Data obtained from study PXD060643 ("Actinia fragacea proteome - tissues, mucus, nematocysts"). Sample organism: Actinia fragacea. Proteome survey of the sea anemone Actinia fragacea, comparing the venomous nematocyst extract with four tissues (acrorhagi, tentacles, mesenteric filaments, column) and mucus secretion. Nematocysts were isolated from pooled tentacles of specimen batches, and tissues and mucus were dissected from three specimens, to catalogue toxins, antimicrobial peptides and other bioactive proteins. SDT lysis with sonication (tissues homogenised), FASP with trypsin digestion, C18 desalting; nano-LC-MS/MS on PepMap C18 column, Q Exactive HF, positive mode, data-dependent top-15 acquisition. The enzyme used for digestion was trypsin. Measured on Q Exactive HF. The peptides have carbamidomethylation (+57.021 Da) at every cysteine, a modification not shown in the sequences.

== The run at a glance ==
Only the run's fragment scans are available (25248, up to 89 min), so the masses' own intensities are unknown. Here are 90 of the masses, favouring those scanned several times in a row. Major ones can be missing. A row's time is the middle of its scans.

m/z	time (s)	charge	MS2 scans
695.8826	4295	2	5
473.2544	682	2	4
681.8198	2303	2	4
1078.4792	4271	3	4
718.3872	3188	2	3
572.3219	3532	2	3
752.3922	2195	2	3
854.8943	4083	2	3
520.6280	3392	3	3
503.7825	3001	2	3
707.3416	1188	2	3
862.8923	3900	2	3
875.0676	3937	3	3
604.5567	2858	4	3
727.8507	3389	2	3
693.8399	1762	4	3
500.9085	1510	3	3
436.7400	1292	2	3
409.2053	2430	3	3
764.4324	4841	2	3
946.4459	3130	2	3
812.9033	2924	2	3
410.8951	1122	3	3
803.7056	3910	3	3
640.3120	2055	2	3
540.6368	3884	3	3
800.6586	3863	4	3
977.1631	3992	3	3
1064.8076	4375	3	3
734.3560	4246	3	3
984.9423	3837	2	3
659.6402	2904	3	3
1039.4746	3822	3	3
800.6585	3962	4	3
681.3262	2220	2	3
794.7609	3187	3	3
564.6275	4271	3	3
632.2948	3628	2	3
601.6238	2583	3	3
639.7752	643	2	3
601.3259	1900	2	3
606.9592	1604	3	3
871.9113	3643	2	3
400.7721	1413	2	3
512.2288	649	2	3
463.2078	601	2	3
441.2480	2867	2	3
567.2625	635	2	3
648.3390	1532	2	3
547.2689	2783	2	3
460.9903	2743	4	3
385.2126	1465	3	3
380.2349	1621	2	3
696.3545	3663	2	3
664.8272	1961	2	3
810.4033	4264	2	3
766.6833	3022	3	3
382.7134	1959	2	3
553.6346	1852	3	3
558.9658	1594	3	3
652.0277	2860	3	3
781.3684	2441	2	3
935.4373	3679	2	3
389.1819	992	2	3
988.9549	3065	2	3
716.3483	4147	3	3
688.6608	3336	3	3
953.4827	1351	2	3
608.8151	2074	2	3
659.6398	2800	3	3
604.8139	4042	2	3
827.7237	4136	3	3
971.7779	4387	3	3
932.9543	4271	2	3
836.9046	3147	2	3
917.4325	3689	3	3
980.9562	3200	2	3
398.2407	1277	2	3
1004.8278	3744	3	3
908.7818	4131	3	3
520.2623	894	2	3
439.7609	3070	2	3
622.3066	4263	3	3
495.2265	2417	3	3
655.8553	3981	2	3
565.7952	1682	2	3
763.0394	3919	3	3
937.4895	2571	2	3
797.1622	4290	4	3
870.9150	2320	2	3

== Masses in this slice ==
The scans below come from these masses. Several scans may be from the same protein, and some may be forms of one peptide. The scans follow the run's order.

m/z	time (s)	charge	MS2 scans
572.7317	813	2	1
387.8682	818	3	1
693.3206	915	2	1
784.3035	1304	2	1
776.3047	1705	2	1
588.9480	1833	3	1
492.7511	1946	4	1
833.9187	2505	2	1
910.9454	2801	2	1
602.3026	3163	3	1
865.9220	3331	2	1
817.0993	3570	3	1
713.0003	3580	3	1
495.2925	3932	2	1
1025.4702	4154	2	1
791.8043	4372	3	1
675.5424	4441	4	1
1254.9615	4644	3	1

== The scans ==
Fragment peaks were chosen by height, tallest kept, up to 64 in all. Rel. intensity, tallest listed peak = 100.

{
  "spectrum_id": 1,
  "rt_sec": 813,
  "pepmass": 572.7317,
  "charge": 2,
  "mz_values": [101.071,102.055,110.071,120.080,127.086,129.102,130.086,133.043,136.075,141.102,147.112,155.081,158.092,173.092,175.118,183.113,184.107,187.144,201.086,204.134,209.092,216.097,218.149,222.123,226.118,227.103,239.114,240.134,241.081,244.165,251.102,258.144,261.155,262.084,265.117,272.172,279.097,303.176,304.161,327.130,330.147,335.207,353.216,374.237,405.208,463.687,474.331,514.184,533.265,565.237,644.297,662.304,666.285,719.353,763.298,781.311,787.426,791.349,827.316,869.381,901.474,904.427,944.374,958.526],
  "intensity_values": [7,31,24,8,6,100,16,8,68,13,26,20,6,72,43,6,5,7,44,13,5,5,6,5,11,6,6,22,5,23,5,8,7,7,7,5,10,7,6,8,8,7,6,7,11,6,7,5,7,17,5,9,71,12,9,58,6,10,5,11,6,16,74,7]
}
What each peak is:
102.055: imm(E)
133.043: imm(C(cam))
136.075: imm(Y)
158.092: y1-NH3+
173.092: a2+
175.118: y1+
201.086: b2+
251.102: int(YD-CO)
262.084: int(TC)
279.097: int(YD)
304.161: y2+
405.208: y3+
463.687: y7-H2O++
565.237: y4+
666.285: y5+
763.298: y6-H2O+
781.311: y6+
944.374: y7+
Putative peptide: AEYDTCTER
Reliability: firm, 99%
Source protein: Cytochrome b-c1 complex subunit 6, mitochondrial-like (LOC116295505, A0A6P8HS37, Actinia tenebrosa)

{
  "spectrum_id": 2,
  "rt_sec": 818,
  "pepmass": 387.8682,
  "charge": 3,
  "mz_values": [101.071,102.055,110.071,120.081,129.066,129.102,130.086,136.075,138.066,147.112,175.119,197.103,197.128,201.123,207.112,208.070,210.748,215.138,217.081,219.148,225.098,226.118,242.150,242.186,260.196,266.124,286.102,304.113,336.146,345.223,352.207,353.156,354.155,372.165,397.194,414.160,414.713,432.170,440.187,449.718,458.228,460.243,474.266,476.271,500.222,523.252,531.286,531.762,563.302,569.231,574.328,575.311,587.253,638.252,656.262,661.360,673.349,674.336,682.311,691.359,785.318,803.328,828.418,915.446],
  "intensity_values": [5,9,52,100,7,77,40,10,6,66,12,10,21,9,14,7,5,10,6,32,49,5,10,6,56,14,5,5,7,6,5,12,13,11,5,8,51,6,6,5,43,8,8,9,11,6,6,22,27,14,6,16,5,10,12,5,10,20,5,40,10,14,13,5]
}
What each peak is:
101.071: imm(Q)
102.055: imm(E)
110.071: imm(H)
120.081: imm(F)
129.102: y1-H2O+
130.086: y1-NH3+
147.112: y1+
197.103: int(SH-CO)
217.081: int(SE)
219.148: a2+
225.098: int(SH)
242.186: y2-H2O+
260.196: y2+
266.124: int(HQ)
286.102: int(SSE-H2O)
304.113: int(SSE)
353.156: int(SHQ)
354.155: int(FSH-H2O)
372.165: int(FSH)
414.713: y7++
432.170: int(QSSE)
440.187: int(SHQS)
449.718: y8-NH3++
458.228: y8++
476.271: y4+
500.222: int(FSHQ)
523.252: y9-NH3++
531.762: y9++
563.302: y5+
673.349: y6-H2O+
674.336: y6-NH3+
691.359: y6+
828.418: y7+
915.446: y8+
Putative peptide: VFSHQSSELK
Reliability: firm, 99%
Source protein: S-formylglutathione hydrolase (LOC116303122, A0A6P8IPS6, Actinia tenebrosa)

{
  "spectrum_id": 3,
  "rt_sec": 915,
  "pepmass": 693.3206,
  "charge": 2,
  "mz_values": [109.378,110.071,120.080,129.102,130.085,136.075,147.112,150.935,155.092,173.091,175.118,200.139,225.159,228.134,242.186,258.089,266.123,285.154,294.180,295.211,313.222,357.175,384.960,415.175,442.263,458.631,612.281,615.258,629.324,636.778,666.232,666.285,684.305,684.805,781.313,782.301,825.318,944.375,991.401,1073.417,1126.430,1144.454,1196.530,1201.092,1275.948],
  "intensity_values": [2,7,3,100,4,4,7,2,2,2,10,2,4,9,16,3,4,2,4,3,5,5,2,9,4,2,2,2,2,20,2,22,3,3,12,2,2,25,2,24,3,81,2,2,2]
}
Against scan 1, the neutral mass is about 241.18 Da heavier. Shared peaks include that scan's y1+, y5+, y6+ and y7+. Shifted by that mass: that scan's b2+ to 442.263 (b4+ here).
What each peak is:
136.075: imm(Y)
175.118: y1+
200.139: int(KA)
225.159: b2-NH3+
242.186: b2+
295.211: b3-H2O+
313.222: b3+
442.263: b4+
636.778: y10++
666.285: y5+
684.805: precursor-NH3++
781.313: y6+
944.375: y7+
1073.417: y8+
1144.454: y9+
Putative peptide: LKAEYDTCTER
Reliability: firm, 99%
Source protein: Cytochrome b-c1 complex subunit 6, mitochondrial-like (LOC116295505, A0A6P8HS37, Actinia tenebrosa)

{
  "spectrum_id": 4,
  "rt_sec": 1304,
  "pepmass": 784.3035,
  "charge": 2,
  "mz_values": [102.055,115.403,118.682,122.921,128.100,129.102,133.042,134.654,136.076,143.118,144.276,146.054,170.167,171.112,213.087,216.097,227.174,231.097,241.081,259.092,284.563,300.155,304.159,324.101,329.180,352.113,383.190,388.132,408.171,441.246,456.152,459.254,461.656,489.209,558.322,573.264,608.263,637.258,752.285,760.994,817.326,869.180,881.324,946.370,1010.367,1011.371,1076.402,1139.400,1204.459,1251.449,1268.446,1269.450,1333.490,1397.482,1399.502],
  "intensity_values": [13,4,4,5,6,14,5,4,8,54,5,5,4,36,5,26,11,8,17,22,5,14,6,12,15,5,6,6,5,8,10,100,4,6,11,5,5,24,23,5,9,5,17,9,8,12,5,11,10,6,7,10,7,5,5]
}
What each peak is:
102.055: imm(E)
143.118: a2+
171.112: b2+
300.155: b3+
304.159: y2+
388.132: int(EEE)
637.258: y5+
752.285: y6+
817.326: y7-CH4SO+
881.324: y7+
946.370: y8-CH4SO+
1010.367: y8+
1139.400: y9+
1204.459: y10-CH4SO+
1268.446: y10+
1269.450: y10+ iso1
1333.490: y11-CH4SO+
1397.482: y11+
Putative peptide: GIEEEEEDGEM[+15.9949]RE
Reliability: firm, 99%
Source protein: Sm protein F (LOC116305931, A0A6P8IWL6, Actinia tenebrosa)

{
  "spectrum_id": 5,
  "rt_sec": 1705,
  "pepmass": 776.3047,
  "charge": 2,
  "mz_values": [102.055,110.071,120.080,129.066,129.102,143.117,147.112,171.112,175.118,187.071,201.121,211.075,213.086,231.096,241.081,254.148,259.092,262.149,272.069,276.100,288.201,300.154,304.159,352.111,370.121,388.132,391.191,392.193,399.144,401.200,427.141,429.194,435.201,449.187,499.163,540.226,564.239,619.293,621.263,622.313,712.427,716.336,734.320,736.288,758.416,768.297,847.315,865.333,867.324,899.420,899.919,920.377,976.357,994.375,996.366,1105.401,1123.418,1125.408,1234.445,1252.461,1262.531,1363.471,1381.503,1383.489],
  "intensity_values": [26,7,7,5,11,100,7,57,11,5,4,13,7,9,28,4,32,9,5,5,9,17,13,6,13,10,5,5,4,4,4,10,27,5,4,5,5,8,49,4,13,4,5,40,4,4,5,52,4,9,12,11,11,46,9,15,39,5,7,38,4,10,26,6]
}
Against scan 4, the neutral mass is about 16.00 Da lighter. Shared peaks include scan 4's b2+, b3+ and y2+. Shifted by that mass: that scan's y5+ to 621.263, y6+ to 736.288, y7+ to 865.333, y8+ to 994.375, y9+ to 1123.418.
What each peak is:
102.055: imm(E)
143.117: a2+
171.112: b2+
187.071: int(GE)
231.096: int(EE-CO)
241.081: int(EE-H2O)
259.092: int(EE)
300.154: b3+
304.159: y2+
370.121: int(EEE-H2O)
388.132: int(EEE)
401.200: a4+
429.194: b4+
435.201: y3+
540.226: b5-H2O+
564.239: y4+
621.263: y5+
736.288: y6+
847.315: y7-H2O+
865.333: y7+
976.357: y8-H2O+
994.375: y8+
1105.401: y9-H2O+
1123.418: y9+
1234.445: y10-H2O+
1252.461: y10+
1381.503: y11+
Putative peptide: GIEEEEEDGEMRE
Reliability: good, 90%
Source protein: Sm protein F (LOC116305931, A0A6P8IWL6, Actinia tenebrosa)

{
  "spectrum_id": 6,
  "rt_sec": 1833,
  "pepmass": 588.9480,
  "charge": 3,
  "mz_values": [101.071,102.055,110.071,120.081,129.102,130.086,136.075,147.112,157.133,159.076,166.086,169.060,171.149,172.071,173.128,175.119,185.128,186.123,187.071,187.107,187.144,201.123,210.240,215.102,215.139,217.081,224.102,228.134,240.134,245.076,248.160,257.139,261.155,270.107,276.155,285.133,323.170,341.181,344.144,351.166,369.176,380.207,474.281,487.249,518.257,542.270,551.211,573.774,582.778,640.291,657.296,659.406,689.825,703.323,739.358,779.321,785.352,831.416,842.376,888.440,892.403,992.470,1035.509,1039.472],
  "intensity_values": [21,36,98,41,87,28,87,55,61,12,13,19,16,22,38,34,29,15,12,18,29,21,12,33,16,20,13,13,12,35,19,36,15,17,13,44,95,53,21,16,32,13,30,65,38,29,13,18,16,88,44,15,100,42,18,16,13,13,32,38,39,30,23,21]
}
What each peak is: -
Putative peptide: no reliable match

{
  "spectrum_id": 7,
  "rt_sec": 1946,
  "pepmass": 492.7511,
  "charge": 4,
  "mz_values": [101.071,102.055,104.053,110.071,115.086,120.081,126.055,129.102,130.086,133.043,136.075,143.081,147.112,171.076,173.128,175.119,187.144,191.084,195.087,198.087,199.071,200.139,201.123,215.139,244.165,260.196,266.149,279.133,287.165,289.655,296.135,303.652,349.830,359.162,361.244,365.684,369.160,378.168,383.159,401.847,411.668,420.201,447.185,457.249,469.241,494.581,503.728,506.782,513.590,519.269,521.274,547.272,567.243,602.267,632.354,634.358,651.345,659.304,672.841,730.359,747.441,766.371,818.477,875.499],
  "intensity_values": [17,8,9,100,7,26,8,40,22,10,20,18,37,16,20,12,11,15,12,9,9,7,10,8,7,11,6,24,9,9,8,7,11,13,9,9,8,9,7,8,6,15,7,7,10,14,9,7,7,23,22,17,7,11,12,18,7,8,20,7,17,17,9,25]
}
What each peak is:
101.071: a1+
104.053: imm(M)
110.071: imm(H)
129.102: y1-H2O+
130.086: y1-NH3+
133.043: imm(C(cam))
147.112: y1+
173.128: int(SI-CO)
187.144: int(IT-CO)
195.087: int(GH)
198.087: b2-H2O+
199.071: b2-NH3+
201.123: int(SI)
215.139: int(IT)
260.196: y2+
296.135: int(TGH)
303.652: b6-H2O++
361.244: y3+
469.241: b5-H2O+
494.581: y14+++
506.782: y9++
513.590: y15+++
521.274: y4+
547.272: y16+++
567.243: b12-NH3++
602.267: b13-H2O++
634.358: y5+
659.304: b14-NH3++
672.841: y13++
747.441: y6+
818.477: y7+
875.499: y8+
Putative peptide: QSITGHSMGGHGALICTLK
Reliability: firm, 99%
Source protein: S-formylglutathione hydrolase (LOC116303122, A0A6P8IPS6, Actinia tenebrosa)

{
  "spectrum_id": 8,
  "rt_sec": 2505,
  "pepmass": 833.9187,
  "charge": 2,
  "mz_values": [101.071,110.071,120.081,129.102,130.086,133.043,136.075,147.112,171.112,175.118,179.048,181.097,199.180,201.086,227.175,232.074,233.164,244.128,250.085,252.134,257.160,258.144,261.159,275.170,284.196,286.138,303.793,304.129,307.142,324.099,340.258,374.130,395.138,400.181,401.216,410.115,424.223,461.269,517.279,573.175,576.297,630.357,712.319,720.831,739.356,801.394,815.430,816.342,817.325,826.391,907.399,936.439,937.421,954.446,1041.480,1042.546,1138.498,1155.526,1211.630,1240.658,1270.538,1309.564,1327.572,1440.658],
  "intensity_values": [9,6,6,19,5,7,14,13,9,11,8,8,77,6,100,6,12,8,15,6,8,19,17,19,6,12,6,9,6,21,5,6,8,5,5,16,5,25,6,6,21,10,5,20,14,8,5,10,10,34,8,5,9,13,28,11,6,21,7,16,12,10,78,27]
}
What each peak is: -
Putative peptide: not identified

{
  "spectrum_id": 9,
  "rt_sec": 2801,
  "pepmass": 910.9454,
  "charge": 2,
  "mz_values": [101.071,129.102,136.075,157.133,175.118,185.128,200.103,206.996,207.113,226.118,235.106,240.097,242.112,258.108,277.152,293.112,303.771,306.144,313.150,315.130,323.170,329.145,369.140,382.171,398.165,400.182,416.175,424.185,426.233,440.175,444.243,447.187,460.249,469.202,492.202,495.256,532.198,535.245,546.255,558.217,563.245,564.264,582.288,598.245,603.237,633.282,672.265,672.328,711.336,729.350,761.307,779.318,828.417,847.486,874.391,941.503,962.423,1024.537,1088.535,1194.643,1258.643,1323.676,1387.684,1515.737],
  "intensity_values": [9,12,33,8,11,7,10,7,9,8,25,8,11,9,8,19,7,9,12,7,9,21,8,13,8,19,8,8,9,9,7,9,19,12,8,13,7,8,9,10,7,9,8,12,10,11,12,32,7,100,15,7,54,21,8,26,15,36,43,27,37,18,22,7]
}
What each peak is:
101.071: imm(Q)
136.075: imm(Y)
175.118: y1+
200.103: int(AQ)
207.113: a2+
235.106: b2+
240.097: int(QE-H2O)
258.108: int(QE)
306.144: b3+
315.130: int(QEG)
329.145: int(AQE)
400.182: int(AAQE)
447.187: int(EGIM[+15.9949])
460.249: y4+
535.245: a5+
563.245: b5+
603.237: b6-NH3+
672.328: y6+
711.336: y7-H2O+
729.350: y7+
828.417: y8+
941.503: y9+
1024.537: y10-CH4SO+
1088.535: y10+
1194.643: y12-CH4SO+
1258.643: y12+
1323.676: y13-CH4SO+
1387.684: y13+
1515.737: y14+
Putative peptide: YAAQEGIM[+15.9949]IVGPDTSPR
Reliability: firm, 99%
Source protein: S-formylglutathione hydrolase (LOC116303122, A0A6P8IPS6, Actinia tenebrosa)

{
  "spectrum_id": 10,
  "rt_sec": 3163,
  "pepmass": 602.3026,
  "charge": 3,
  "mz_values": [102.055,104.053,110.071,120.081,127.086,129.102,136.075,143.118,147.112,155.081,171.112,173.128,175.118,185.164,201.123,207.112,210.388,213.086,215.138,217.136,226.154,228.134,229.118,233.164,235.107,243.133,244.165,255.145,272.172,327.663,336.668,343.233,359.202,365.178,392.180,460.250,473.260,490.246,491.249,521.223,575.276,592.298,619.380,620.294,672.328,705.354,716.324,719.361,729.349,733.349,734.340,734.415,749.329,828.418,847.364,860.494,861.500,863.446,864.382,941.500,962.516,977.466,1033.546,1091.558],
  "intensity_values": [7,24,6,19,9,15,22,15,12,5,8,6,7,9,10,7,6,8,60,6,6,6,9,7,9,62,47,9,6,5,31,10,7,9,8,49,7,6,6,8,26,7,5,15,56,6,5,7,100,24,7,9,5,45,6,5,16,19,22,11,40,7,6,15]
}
Compared with scan 9, the neutral mass is about 15.99 Da lighter. Shared peaks include that scan's b2+, y1+, y4+, y6+, y7+, y8+ and y9+.
What each peak is:
102.055: imm(E)
104.053: imm(M)
127.086: int(GP-CO)
136.075: imm(Y)
143.118: int(GI-CO)
155.081: int(GP)
171.112: int(GI)
175.118: y1+
207.112: a2+
213.086: int(PD)
235.107: b2+
255.145: y2-NH3+
272.172: y2+
327.663: y6-H2O++
336.668: y6++
359.202: y3+
365.178: y7++
460.250: y4+
575.276: y5+
672.328: y6+
705.354: a7+
716.324: b7-NH3+
729.349: y7+
733.349: b7+
828.418: y8+
847.364: b8-NH3+
864.382: b8+
941.500: y9+
977.466: b9+
Putative peptide: YAAQEGIMIVGPDTSPR
Reliability: firm, 99%
Source protein: S-formylglutathione hydrolase (LOC116303122, A0A6P8IPS6, Actinia tenebrosa)

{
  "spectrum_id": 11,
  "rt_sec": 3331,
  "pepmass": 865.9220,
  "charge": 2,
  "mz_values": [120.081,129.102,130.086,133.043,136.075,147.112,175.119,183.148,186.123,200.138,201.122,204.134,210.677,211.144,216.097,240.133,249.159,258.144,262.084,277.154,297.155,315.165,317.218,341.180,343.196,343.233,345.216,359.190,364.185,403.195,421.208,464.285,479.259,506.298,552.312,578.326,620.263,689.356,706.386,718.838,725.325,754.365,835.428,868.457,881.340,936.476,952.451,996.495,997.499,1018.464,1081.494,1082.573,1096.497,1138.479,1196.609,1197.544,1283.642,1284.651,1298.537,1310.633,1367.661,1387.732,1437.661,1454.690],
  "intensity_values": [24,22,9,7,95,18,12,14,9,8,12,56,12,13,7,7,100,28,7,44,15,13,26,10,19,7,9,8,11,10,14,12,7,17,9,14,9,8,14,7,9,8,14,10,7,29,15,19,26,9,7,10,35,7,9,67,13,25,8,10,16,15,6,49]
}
What each peak is:
120.081: imm(F)
129.102: y1-H2O+
130.086: y1-NH3+
133.043: imm(C(cam))
136.075: imm(Y)
147.112: y1+
186.123: y2-H2O+
201.122: int(LS)
204.134: y2+
240.133: int(LSG-H2O)
249.159: a2+
258.144: int(LSG)
262.084: int(TC)
277.154: b2+
317.218: y3+
359.190: int(SGLT)
364.185: b3+
403.195: b4-H2O+
421.208: b4+
464.285: y4+
578.326: y5+
689.356: y6-NH3+
706.386: y6+
718.838: y13-H2O++
835.428: y7+
936.476: y8+
1096.497: y9+
1197.544: y10+
1310.633: y11+
1367.661: y12+
1437.661: y13-NH3+
1454.690: y13+
Putative peptide: YLSGLTCTEQNFIGK
Reliability: firm, 99%
Source protein: S-formylglutathione hydrolase (LOC116303122, A0A6P8IPS6, Actinia tenebrosa)

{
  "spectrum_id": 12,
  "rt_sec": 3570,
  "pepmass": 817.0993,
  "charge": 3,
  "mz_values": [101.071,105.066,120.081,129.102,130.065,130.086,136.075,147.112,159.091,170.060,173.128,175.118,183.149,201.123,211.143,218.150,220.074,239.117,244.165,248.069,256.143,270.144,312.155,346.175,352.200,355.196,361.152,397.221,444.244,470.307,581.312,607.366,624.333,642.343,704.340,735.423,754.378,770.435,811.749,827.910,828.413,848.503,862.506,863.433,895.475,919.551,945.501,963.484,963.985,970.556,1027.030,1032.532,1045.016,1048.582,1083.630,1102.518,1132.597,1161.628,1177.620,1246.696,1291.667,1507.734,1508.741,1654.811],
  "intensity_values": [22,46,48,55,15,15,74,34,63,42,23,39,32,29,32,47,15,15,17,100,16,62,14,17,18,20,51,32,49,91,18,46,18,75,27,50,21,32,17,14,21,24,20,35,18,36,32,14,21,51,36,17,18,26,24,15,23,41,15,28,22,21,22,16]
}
What each peak is:
101.071: imm(Q)
129.102: y1-H2O+
130.086: y1-NH3+
136.075: imm(Y)
147.112: y1+
159.091: imm(W)
201.123: y2-NH3+
218.150: y2+
256.143: a2+
397.221: b3+
444.244: y4+
624.333: y6-H2O+
642.343: y6+
770.435: y7+
895.475: b15-H2O++
945.501: y17++
970.556: y9+
1027.030: y18++
1083.630: y10+
1246.696: y11+
Putative peptide: WPLYTTANQQYLSLKPTPEAK
Reliability: firm, 99%
Source protein: Uncharacterized protein LOC116305864 (LOC116305864, A0A6P8J0K9, Actinia tenebrosa)

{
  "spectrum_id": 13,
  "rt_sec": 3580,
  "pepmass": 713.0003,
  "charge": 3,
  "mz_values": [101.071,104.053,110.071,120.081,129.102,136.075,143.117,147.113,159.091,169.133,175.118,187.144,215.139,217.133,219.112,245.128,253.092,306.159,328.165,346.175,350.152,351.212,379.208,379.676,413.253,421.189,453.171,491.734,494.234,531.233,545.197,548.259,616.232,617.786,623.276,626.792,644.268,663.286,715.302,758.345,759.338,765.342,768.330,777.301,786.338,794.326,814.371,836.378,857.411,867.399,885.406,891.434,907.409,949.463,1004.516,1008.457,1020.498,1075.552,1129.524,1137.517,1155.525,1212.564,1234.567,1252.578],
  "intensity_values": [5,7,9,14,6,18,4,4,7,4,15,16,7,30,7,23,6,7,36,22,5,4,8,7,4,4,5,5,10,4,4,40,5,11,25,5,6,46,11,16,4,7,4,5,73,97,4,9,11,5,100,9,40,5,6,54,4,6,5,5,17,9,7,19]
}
What each peak is:
101.071: imm(Q)
104.053: imm(M)
110.071: imm(H)
120.081: imm(F)
136.075: imm(Y)
143.117: a2+
175.118: y1+
187.144: int(TI-CO)
215.139: int(TI)
217.133: int(PF-CO)
245.128: int(PF)
253.092: int(HD)
306.159: y2+
328.165: int(PFT-H2O)
346.175: int(PFT)
351.212: a4+
379.208: b4+
453.171: int(AHDE)
491.734: b9++
494.234: b5+
531.233: y4-NH3+
545.197: int(HDEY)
548.259: y4+
617.786: y10-H2O++
623.276: b6+
626.792: y10++
663.286: y5+
758.345: a7+
768.330: b7-H2O+
777.301: y6-NH3+
786.338: b7+
794.326: y6+
857.411: a8+
867.399: b8-H2O+
885.406: b8+
907.409: y7+
1008.457: y8+
1129.524: b10+
1137.517: y9-H2O+
1155.525: y9+
1212.564: b11-H2O+
1234.567: y10-H2O+
1252.578: y10+
Putative peptide: AVAHDEYVPFTIMDNQMR
Reliability: firm, 99%
Source protein: Malectin-A-like (LOC116290350, A0A6P8HDU1, Actinia tenebrosa)

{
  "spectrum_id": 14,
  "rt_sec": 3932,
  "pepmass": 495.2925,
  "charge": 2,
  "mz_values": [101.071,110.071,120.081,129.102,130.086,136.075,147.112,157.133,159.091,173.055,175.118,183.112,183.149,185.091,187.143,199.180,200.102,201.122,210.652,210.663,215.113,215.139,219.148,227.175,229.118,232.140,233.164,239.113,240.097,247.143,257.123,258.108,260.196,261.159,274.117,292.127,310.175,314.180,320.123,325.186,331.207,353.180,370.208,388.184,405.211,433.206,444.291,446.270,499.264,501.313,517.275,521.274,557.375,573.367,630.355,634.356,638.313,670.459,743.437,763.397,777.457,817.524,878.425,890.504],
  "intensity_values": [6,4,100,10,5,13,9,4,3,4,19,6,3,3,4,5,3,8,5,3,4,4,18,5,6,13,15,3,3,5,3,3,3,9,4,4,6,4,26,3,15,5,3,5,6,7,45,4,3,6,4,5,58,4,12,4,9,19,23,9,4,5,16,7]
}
What each peak is:
120.081: imm(F)
173.055: b2+
175.118: y1+
199.180: int(LI-CO)
215.113: y2-NH3+
227.175: int(LI)
232.140: y2+
233.164: int(FL-CO)
261.159: int(FL)
292.127: a3+
314.180: y3-NH3+
320.123: b3+
331.207: y3+
405.211: a4+
433.206: b4+
444.291: y4+
557.375: y5+
670.459: y6+
817.524: y7+
Putative peptide: GDFLILVGR
Reliability: firm, 99%
Source protein: Uncharacterized protein LOC116286320 (LOC116286320, A0A6P8GZW7, Actinia tenebrosa)

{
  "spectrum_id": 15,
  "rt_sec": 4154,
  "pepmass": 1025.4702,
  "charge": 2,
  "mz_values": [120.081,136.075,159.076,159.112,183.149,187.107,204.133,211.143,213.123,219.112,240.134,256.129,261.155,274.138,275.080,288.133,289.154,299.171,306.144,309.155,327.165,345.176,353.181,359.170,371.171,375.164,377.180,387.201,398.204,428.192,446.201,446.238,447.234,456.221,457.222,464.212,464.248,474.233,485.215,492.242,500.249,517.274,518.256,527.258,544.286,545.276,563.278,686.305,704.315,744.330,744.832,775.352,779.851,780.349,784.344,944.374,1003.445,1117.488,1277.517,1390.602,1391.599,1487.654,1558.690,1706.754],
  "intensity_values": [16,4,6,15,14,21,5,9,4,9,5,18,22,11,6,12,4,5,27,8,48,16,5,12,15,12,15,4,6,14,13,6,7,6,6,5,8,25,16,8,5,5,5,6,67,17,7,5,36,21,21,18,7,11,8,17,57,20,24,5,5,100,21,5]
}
What each peak is: -
Putative peptide: unidentified

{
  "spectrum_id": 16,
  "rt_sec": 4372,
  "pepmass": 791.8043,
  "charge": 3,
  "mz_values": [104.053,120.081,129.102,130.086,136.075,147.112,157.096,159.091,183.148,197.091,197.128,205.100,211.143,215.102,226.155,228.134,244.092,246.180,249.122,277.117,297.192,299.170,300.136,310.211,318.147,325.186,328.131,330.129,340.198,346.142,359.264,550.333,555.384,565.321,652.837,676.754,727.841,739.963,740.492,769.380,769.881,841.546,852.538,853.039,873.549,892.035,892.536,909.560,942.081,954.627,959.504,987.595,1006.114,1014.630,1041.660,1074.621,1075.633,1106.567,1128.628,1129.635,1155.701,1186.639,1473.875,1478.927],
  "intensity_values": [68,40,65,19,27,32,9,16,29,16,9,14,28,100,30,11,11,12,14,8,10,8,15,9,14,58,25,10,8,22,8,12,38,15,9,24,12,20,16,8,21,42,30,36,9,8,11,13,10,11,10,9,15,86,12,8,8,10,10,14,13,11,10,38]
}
What each peak is:
104.053: imm(M)
129.102: y1-H2O+
130.086: y1-NH3+
147.112: y1+
183.148: int(PL-CO)
197.091: b2-H2O+
197.128: int(PV)
211.143: int(PL)
215.102: b2+
226.155: int(PK)
228.134: int(LN)
246.180: y2+
310.211: int(PVI)
318.147: a3+
325.186: int(PLN)
328.131: b3-H2O+
340.198: int(NPK)
346.142: b3+
359.264: y3+
550.333: int(PLNPK)
555.384: y5+
676.754: y19+++
739.963: y14++
740.492: y7+
841.546: y8+
852.538: y16++
853.039: y16++ iso1
909.560: y17++
954.627: y9+
1006.114: y19-NH3++
1014.630: y19++
1041.660: y10+
1155.701: y11+
1478.927: y14+
Putative peptide: [+42.0106]-ATMPLNPKPLLNSLTGKPVIVK
Reliability: firm, 99%
Source protein: Sm protein F (LOC116305931, A0A6P8IWL6, Actinia tenebrosa)

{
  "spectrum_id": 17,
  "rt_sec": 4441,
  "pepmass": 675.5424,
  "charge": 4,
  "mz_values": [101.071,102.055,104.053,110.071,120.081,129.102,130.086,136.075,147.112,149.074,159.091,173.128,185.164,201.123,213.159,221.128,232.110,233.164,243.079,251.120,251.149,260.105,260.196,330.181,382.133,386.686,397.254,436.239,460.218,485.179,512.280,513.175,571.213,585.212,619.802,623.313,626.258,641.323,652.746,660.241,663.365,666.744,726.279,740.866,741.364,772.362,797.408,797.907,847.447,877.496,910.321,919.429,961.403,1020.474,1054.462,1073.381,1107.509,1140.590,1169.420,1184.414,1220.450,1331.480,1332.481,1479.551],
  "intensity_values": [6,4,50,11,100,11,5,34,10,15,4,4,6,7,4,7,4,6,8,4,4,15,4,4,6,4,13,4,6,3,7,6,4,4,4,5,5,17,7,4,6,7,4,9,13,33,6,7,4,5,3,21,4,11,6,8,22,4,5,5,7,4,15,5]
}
What each peak is:
101.071: imm(Q)
102.055: imm(E)
104.053: imm(M)
110.071: imm(H)
120.081: imm(F)
129.102: y1-H2O+
130.086: y1-NH3+
136.075: imm(Y)
147.112: y1+
173.128: int(IS-CO)
201.123: int(IS)
232.110: a2+
243.079: b2-NH3+
251.149: int(HI)
260.105: b2+
260.196: y2+
382.133: int(EDH)
386.686: y6++
397.254: y3+
460.218: y7++
512.280: y4+
513.175: int(MEDH)
585.212: b9++
623.313: y5-H2O+
641.323: y5+
666.744: b10++
772.362: y6+
919.429: y7+
1020.474: y8+
1107.509: y9+
1169.420: b9+
1332.481: b10+
1479.551: b11+
Putative peptide: MQEDYDHSYYFISTFMEDHIK
Reliability: firm, 99%
Source protein: S-formylglutathione hydrolase (LOC116303122, A0A6P8IPS6, Actinia tenebrosa)

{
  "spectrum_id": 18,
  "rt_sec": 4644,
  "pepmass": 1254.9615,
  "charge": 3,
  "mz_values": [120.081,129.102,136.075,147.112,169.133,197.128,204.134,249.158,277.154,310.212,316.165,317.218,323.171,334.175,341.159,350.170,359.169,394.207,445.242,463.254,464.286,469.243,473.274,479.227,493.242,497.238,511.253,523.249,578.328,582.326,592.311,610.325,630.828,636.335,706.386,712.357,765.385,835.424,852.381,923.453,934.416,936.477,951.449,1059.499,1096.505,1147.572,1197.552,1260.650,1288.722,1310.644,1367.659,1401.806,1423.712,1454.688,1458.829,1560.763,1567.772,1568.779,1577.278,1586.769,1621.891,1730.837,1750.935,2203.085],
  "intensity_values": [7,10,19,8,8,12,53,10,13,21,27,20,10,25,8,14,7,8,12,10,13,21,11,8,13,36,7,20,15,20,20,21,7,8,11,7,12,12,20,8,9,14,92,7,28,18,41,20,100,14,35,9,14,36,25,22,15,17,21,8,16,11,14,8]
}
Compared with scan 11, this peptide measures about 2032.03 Da heavier. The peaks in common include that scan's y6+, y7+, y8+, y9+, y10+, y11+, y12+ and y13+.
What each peak is:
120.081: imm(F)
129.102: y1-H2O+
136.075: imm(Y)
147.112: y1+
169.133: int(VP-CO)
197.128: int(VP)
204.134: y2+
249.158: int(YI-CO)
277.154: int(YI)
310.212: int(PVL)
316.165: b3-H2O+
317.218: y3+
323.171: int(PPQ)
334.175: b3+
350.170: int(SVY)
394.207: int(PPQA)
463.254: int(SVYI)
464.286: y4+
469.243: a4+
473.274: int(VYIP)
479.227: b4-H2O+
497.238: b4+
523.249: int(PPQAE)
578.328: y5+
582.326: a5+
592.311: b5-H2O+
610.325: b5+
636.335: int(PVLYY)
706.386: y6+
835.424: y7+
936.477: y8+
1096.505: y9+
1197.552: y10+
1310.644: y11+
1367.659: y12+
1454.688: y13+
1560.763: b14+
1567.772: y14+
1568.779: y14+ iso1
1577.278: y28++
1730.837: y15+
2203.085: y19+
Putative peptide: FSVYIPPQAESQNVPVLYYLSGLTCTEQNFIGK
Reliability: firm, 99%
Source protein: S-formylglutathione hydrolase (LOC116303122, A0A6P8IPS6, Actinia tenebrosa)

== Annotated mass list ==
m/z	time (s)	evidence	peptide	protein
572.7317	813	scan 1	AEYDTCTER	Cytochrome b-c1 complex subunit 6, mitochondrial-like (A0A6P8HS37)
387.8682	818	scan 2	VFSHQSSELK	S-formylglutathione hydrolase (A0A6P8IPS6)
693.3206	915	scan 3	LKAEYDTCTER	Cytochrome b-c1 complex subunit 6, mitochondrial-like (A0A6P8HS37)
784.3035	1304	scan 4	GIEEEEEDGEM[+15.9949]RE	Sm protein F (A0A6P8IWL6)
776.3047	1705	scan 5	GIEEEEEDGEMRE	Sm protein F (A0A6P8IWL6)
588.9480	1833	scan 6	unknown	-
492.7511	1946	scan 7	QSITGHSMGGHGALICTLK	S-formylglutathione hydrolase (A0A6P8IPS6)
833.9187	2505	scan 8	unknown	-
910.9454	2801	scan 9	YAAQEGIM[+15.9949]IVGPDTSPR	S-formylglutathione hydrolase (A0A6P8IPS6)
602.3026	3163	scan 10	YAAQEGIMIVGPDTSPR	S-formylglutathione hydrolase (A0A6P8IPS6)
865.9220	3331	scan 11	YLSGLTCTEQNFIGK	S-formylglutathione hydrolase (A0A6P8IPS6)
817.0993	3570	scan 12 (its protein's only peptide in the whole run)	WPLYTTANQQYLSLKPTPEAK	Uncharacterized protein LOC116305864 (A0A6P8J0K9) (rests on one peptide)
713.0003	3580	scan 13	AVAHDEYVPFTIMDNQMR	Malectin-A-like (A0A6P8HDU1)
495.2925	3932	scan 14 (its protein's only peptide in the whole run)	GDFLILVGR	Uncharacterized protein LOC116286320 (A0A6P8GZW7) (rests on one peptide)
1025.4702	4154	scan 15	unknown	-
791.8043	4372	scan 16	[+42.0106]-ATMPLNPKPLLNSLTGKPVIVK	Sm protein F (A0A6P8IWL6)
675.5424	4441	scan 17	MQEDYDHSYYFISTFMEDHIK	S-formylglutathione hydrolase (A0A6P8IPS6)
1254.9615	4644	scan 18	FSVYIPPQAESQNVPVLYYLSGLTCTEQNFIGK	S-formylglutathione hydrolase (A0A6P8IPS6)

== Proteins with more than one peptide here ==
- Scans 1 and 3: 2 peptides of Cytochrome b-c1 complex subunit 6, mitochondrial-like (LOC116295505, A0A6P8HS37, Actinia tenebrosa). These scans cover residues 66-76 of its 111 residues.
- Scans 2, 7, 9, 10, 11, 17 and 18: 6 peptides of S-formylglutathione hydrolase (LOC116303122, A0A6P8IPS6, Actinia tenebrosa). These scans cover residues 18-27, 32-64, 70-86, 143-161 and 253-273 of its 281 residues.
- Scans 4, 5 and 16: 2 peptides of Sm protein F (LOC116305931, A0A6P8IWL6, Actinia tenebrosa). These scans cover residues 2-23 and 75-87 of its 87 residues.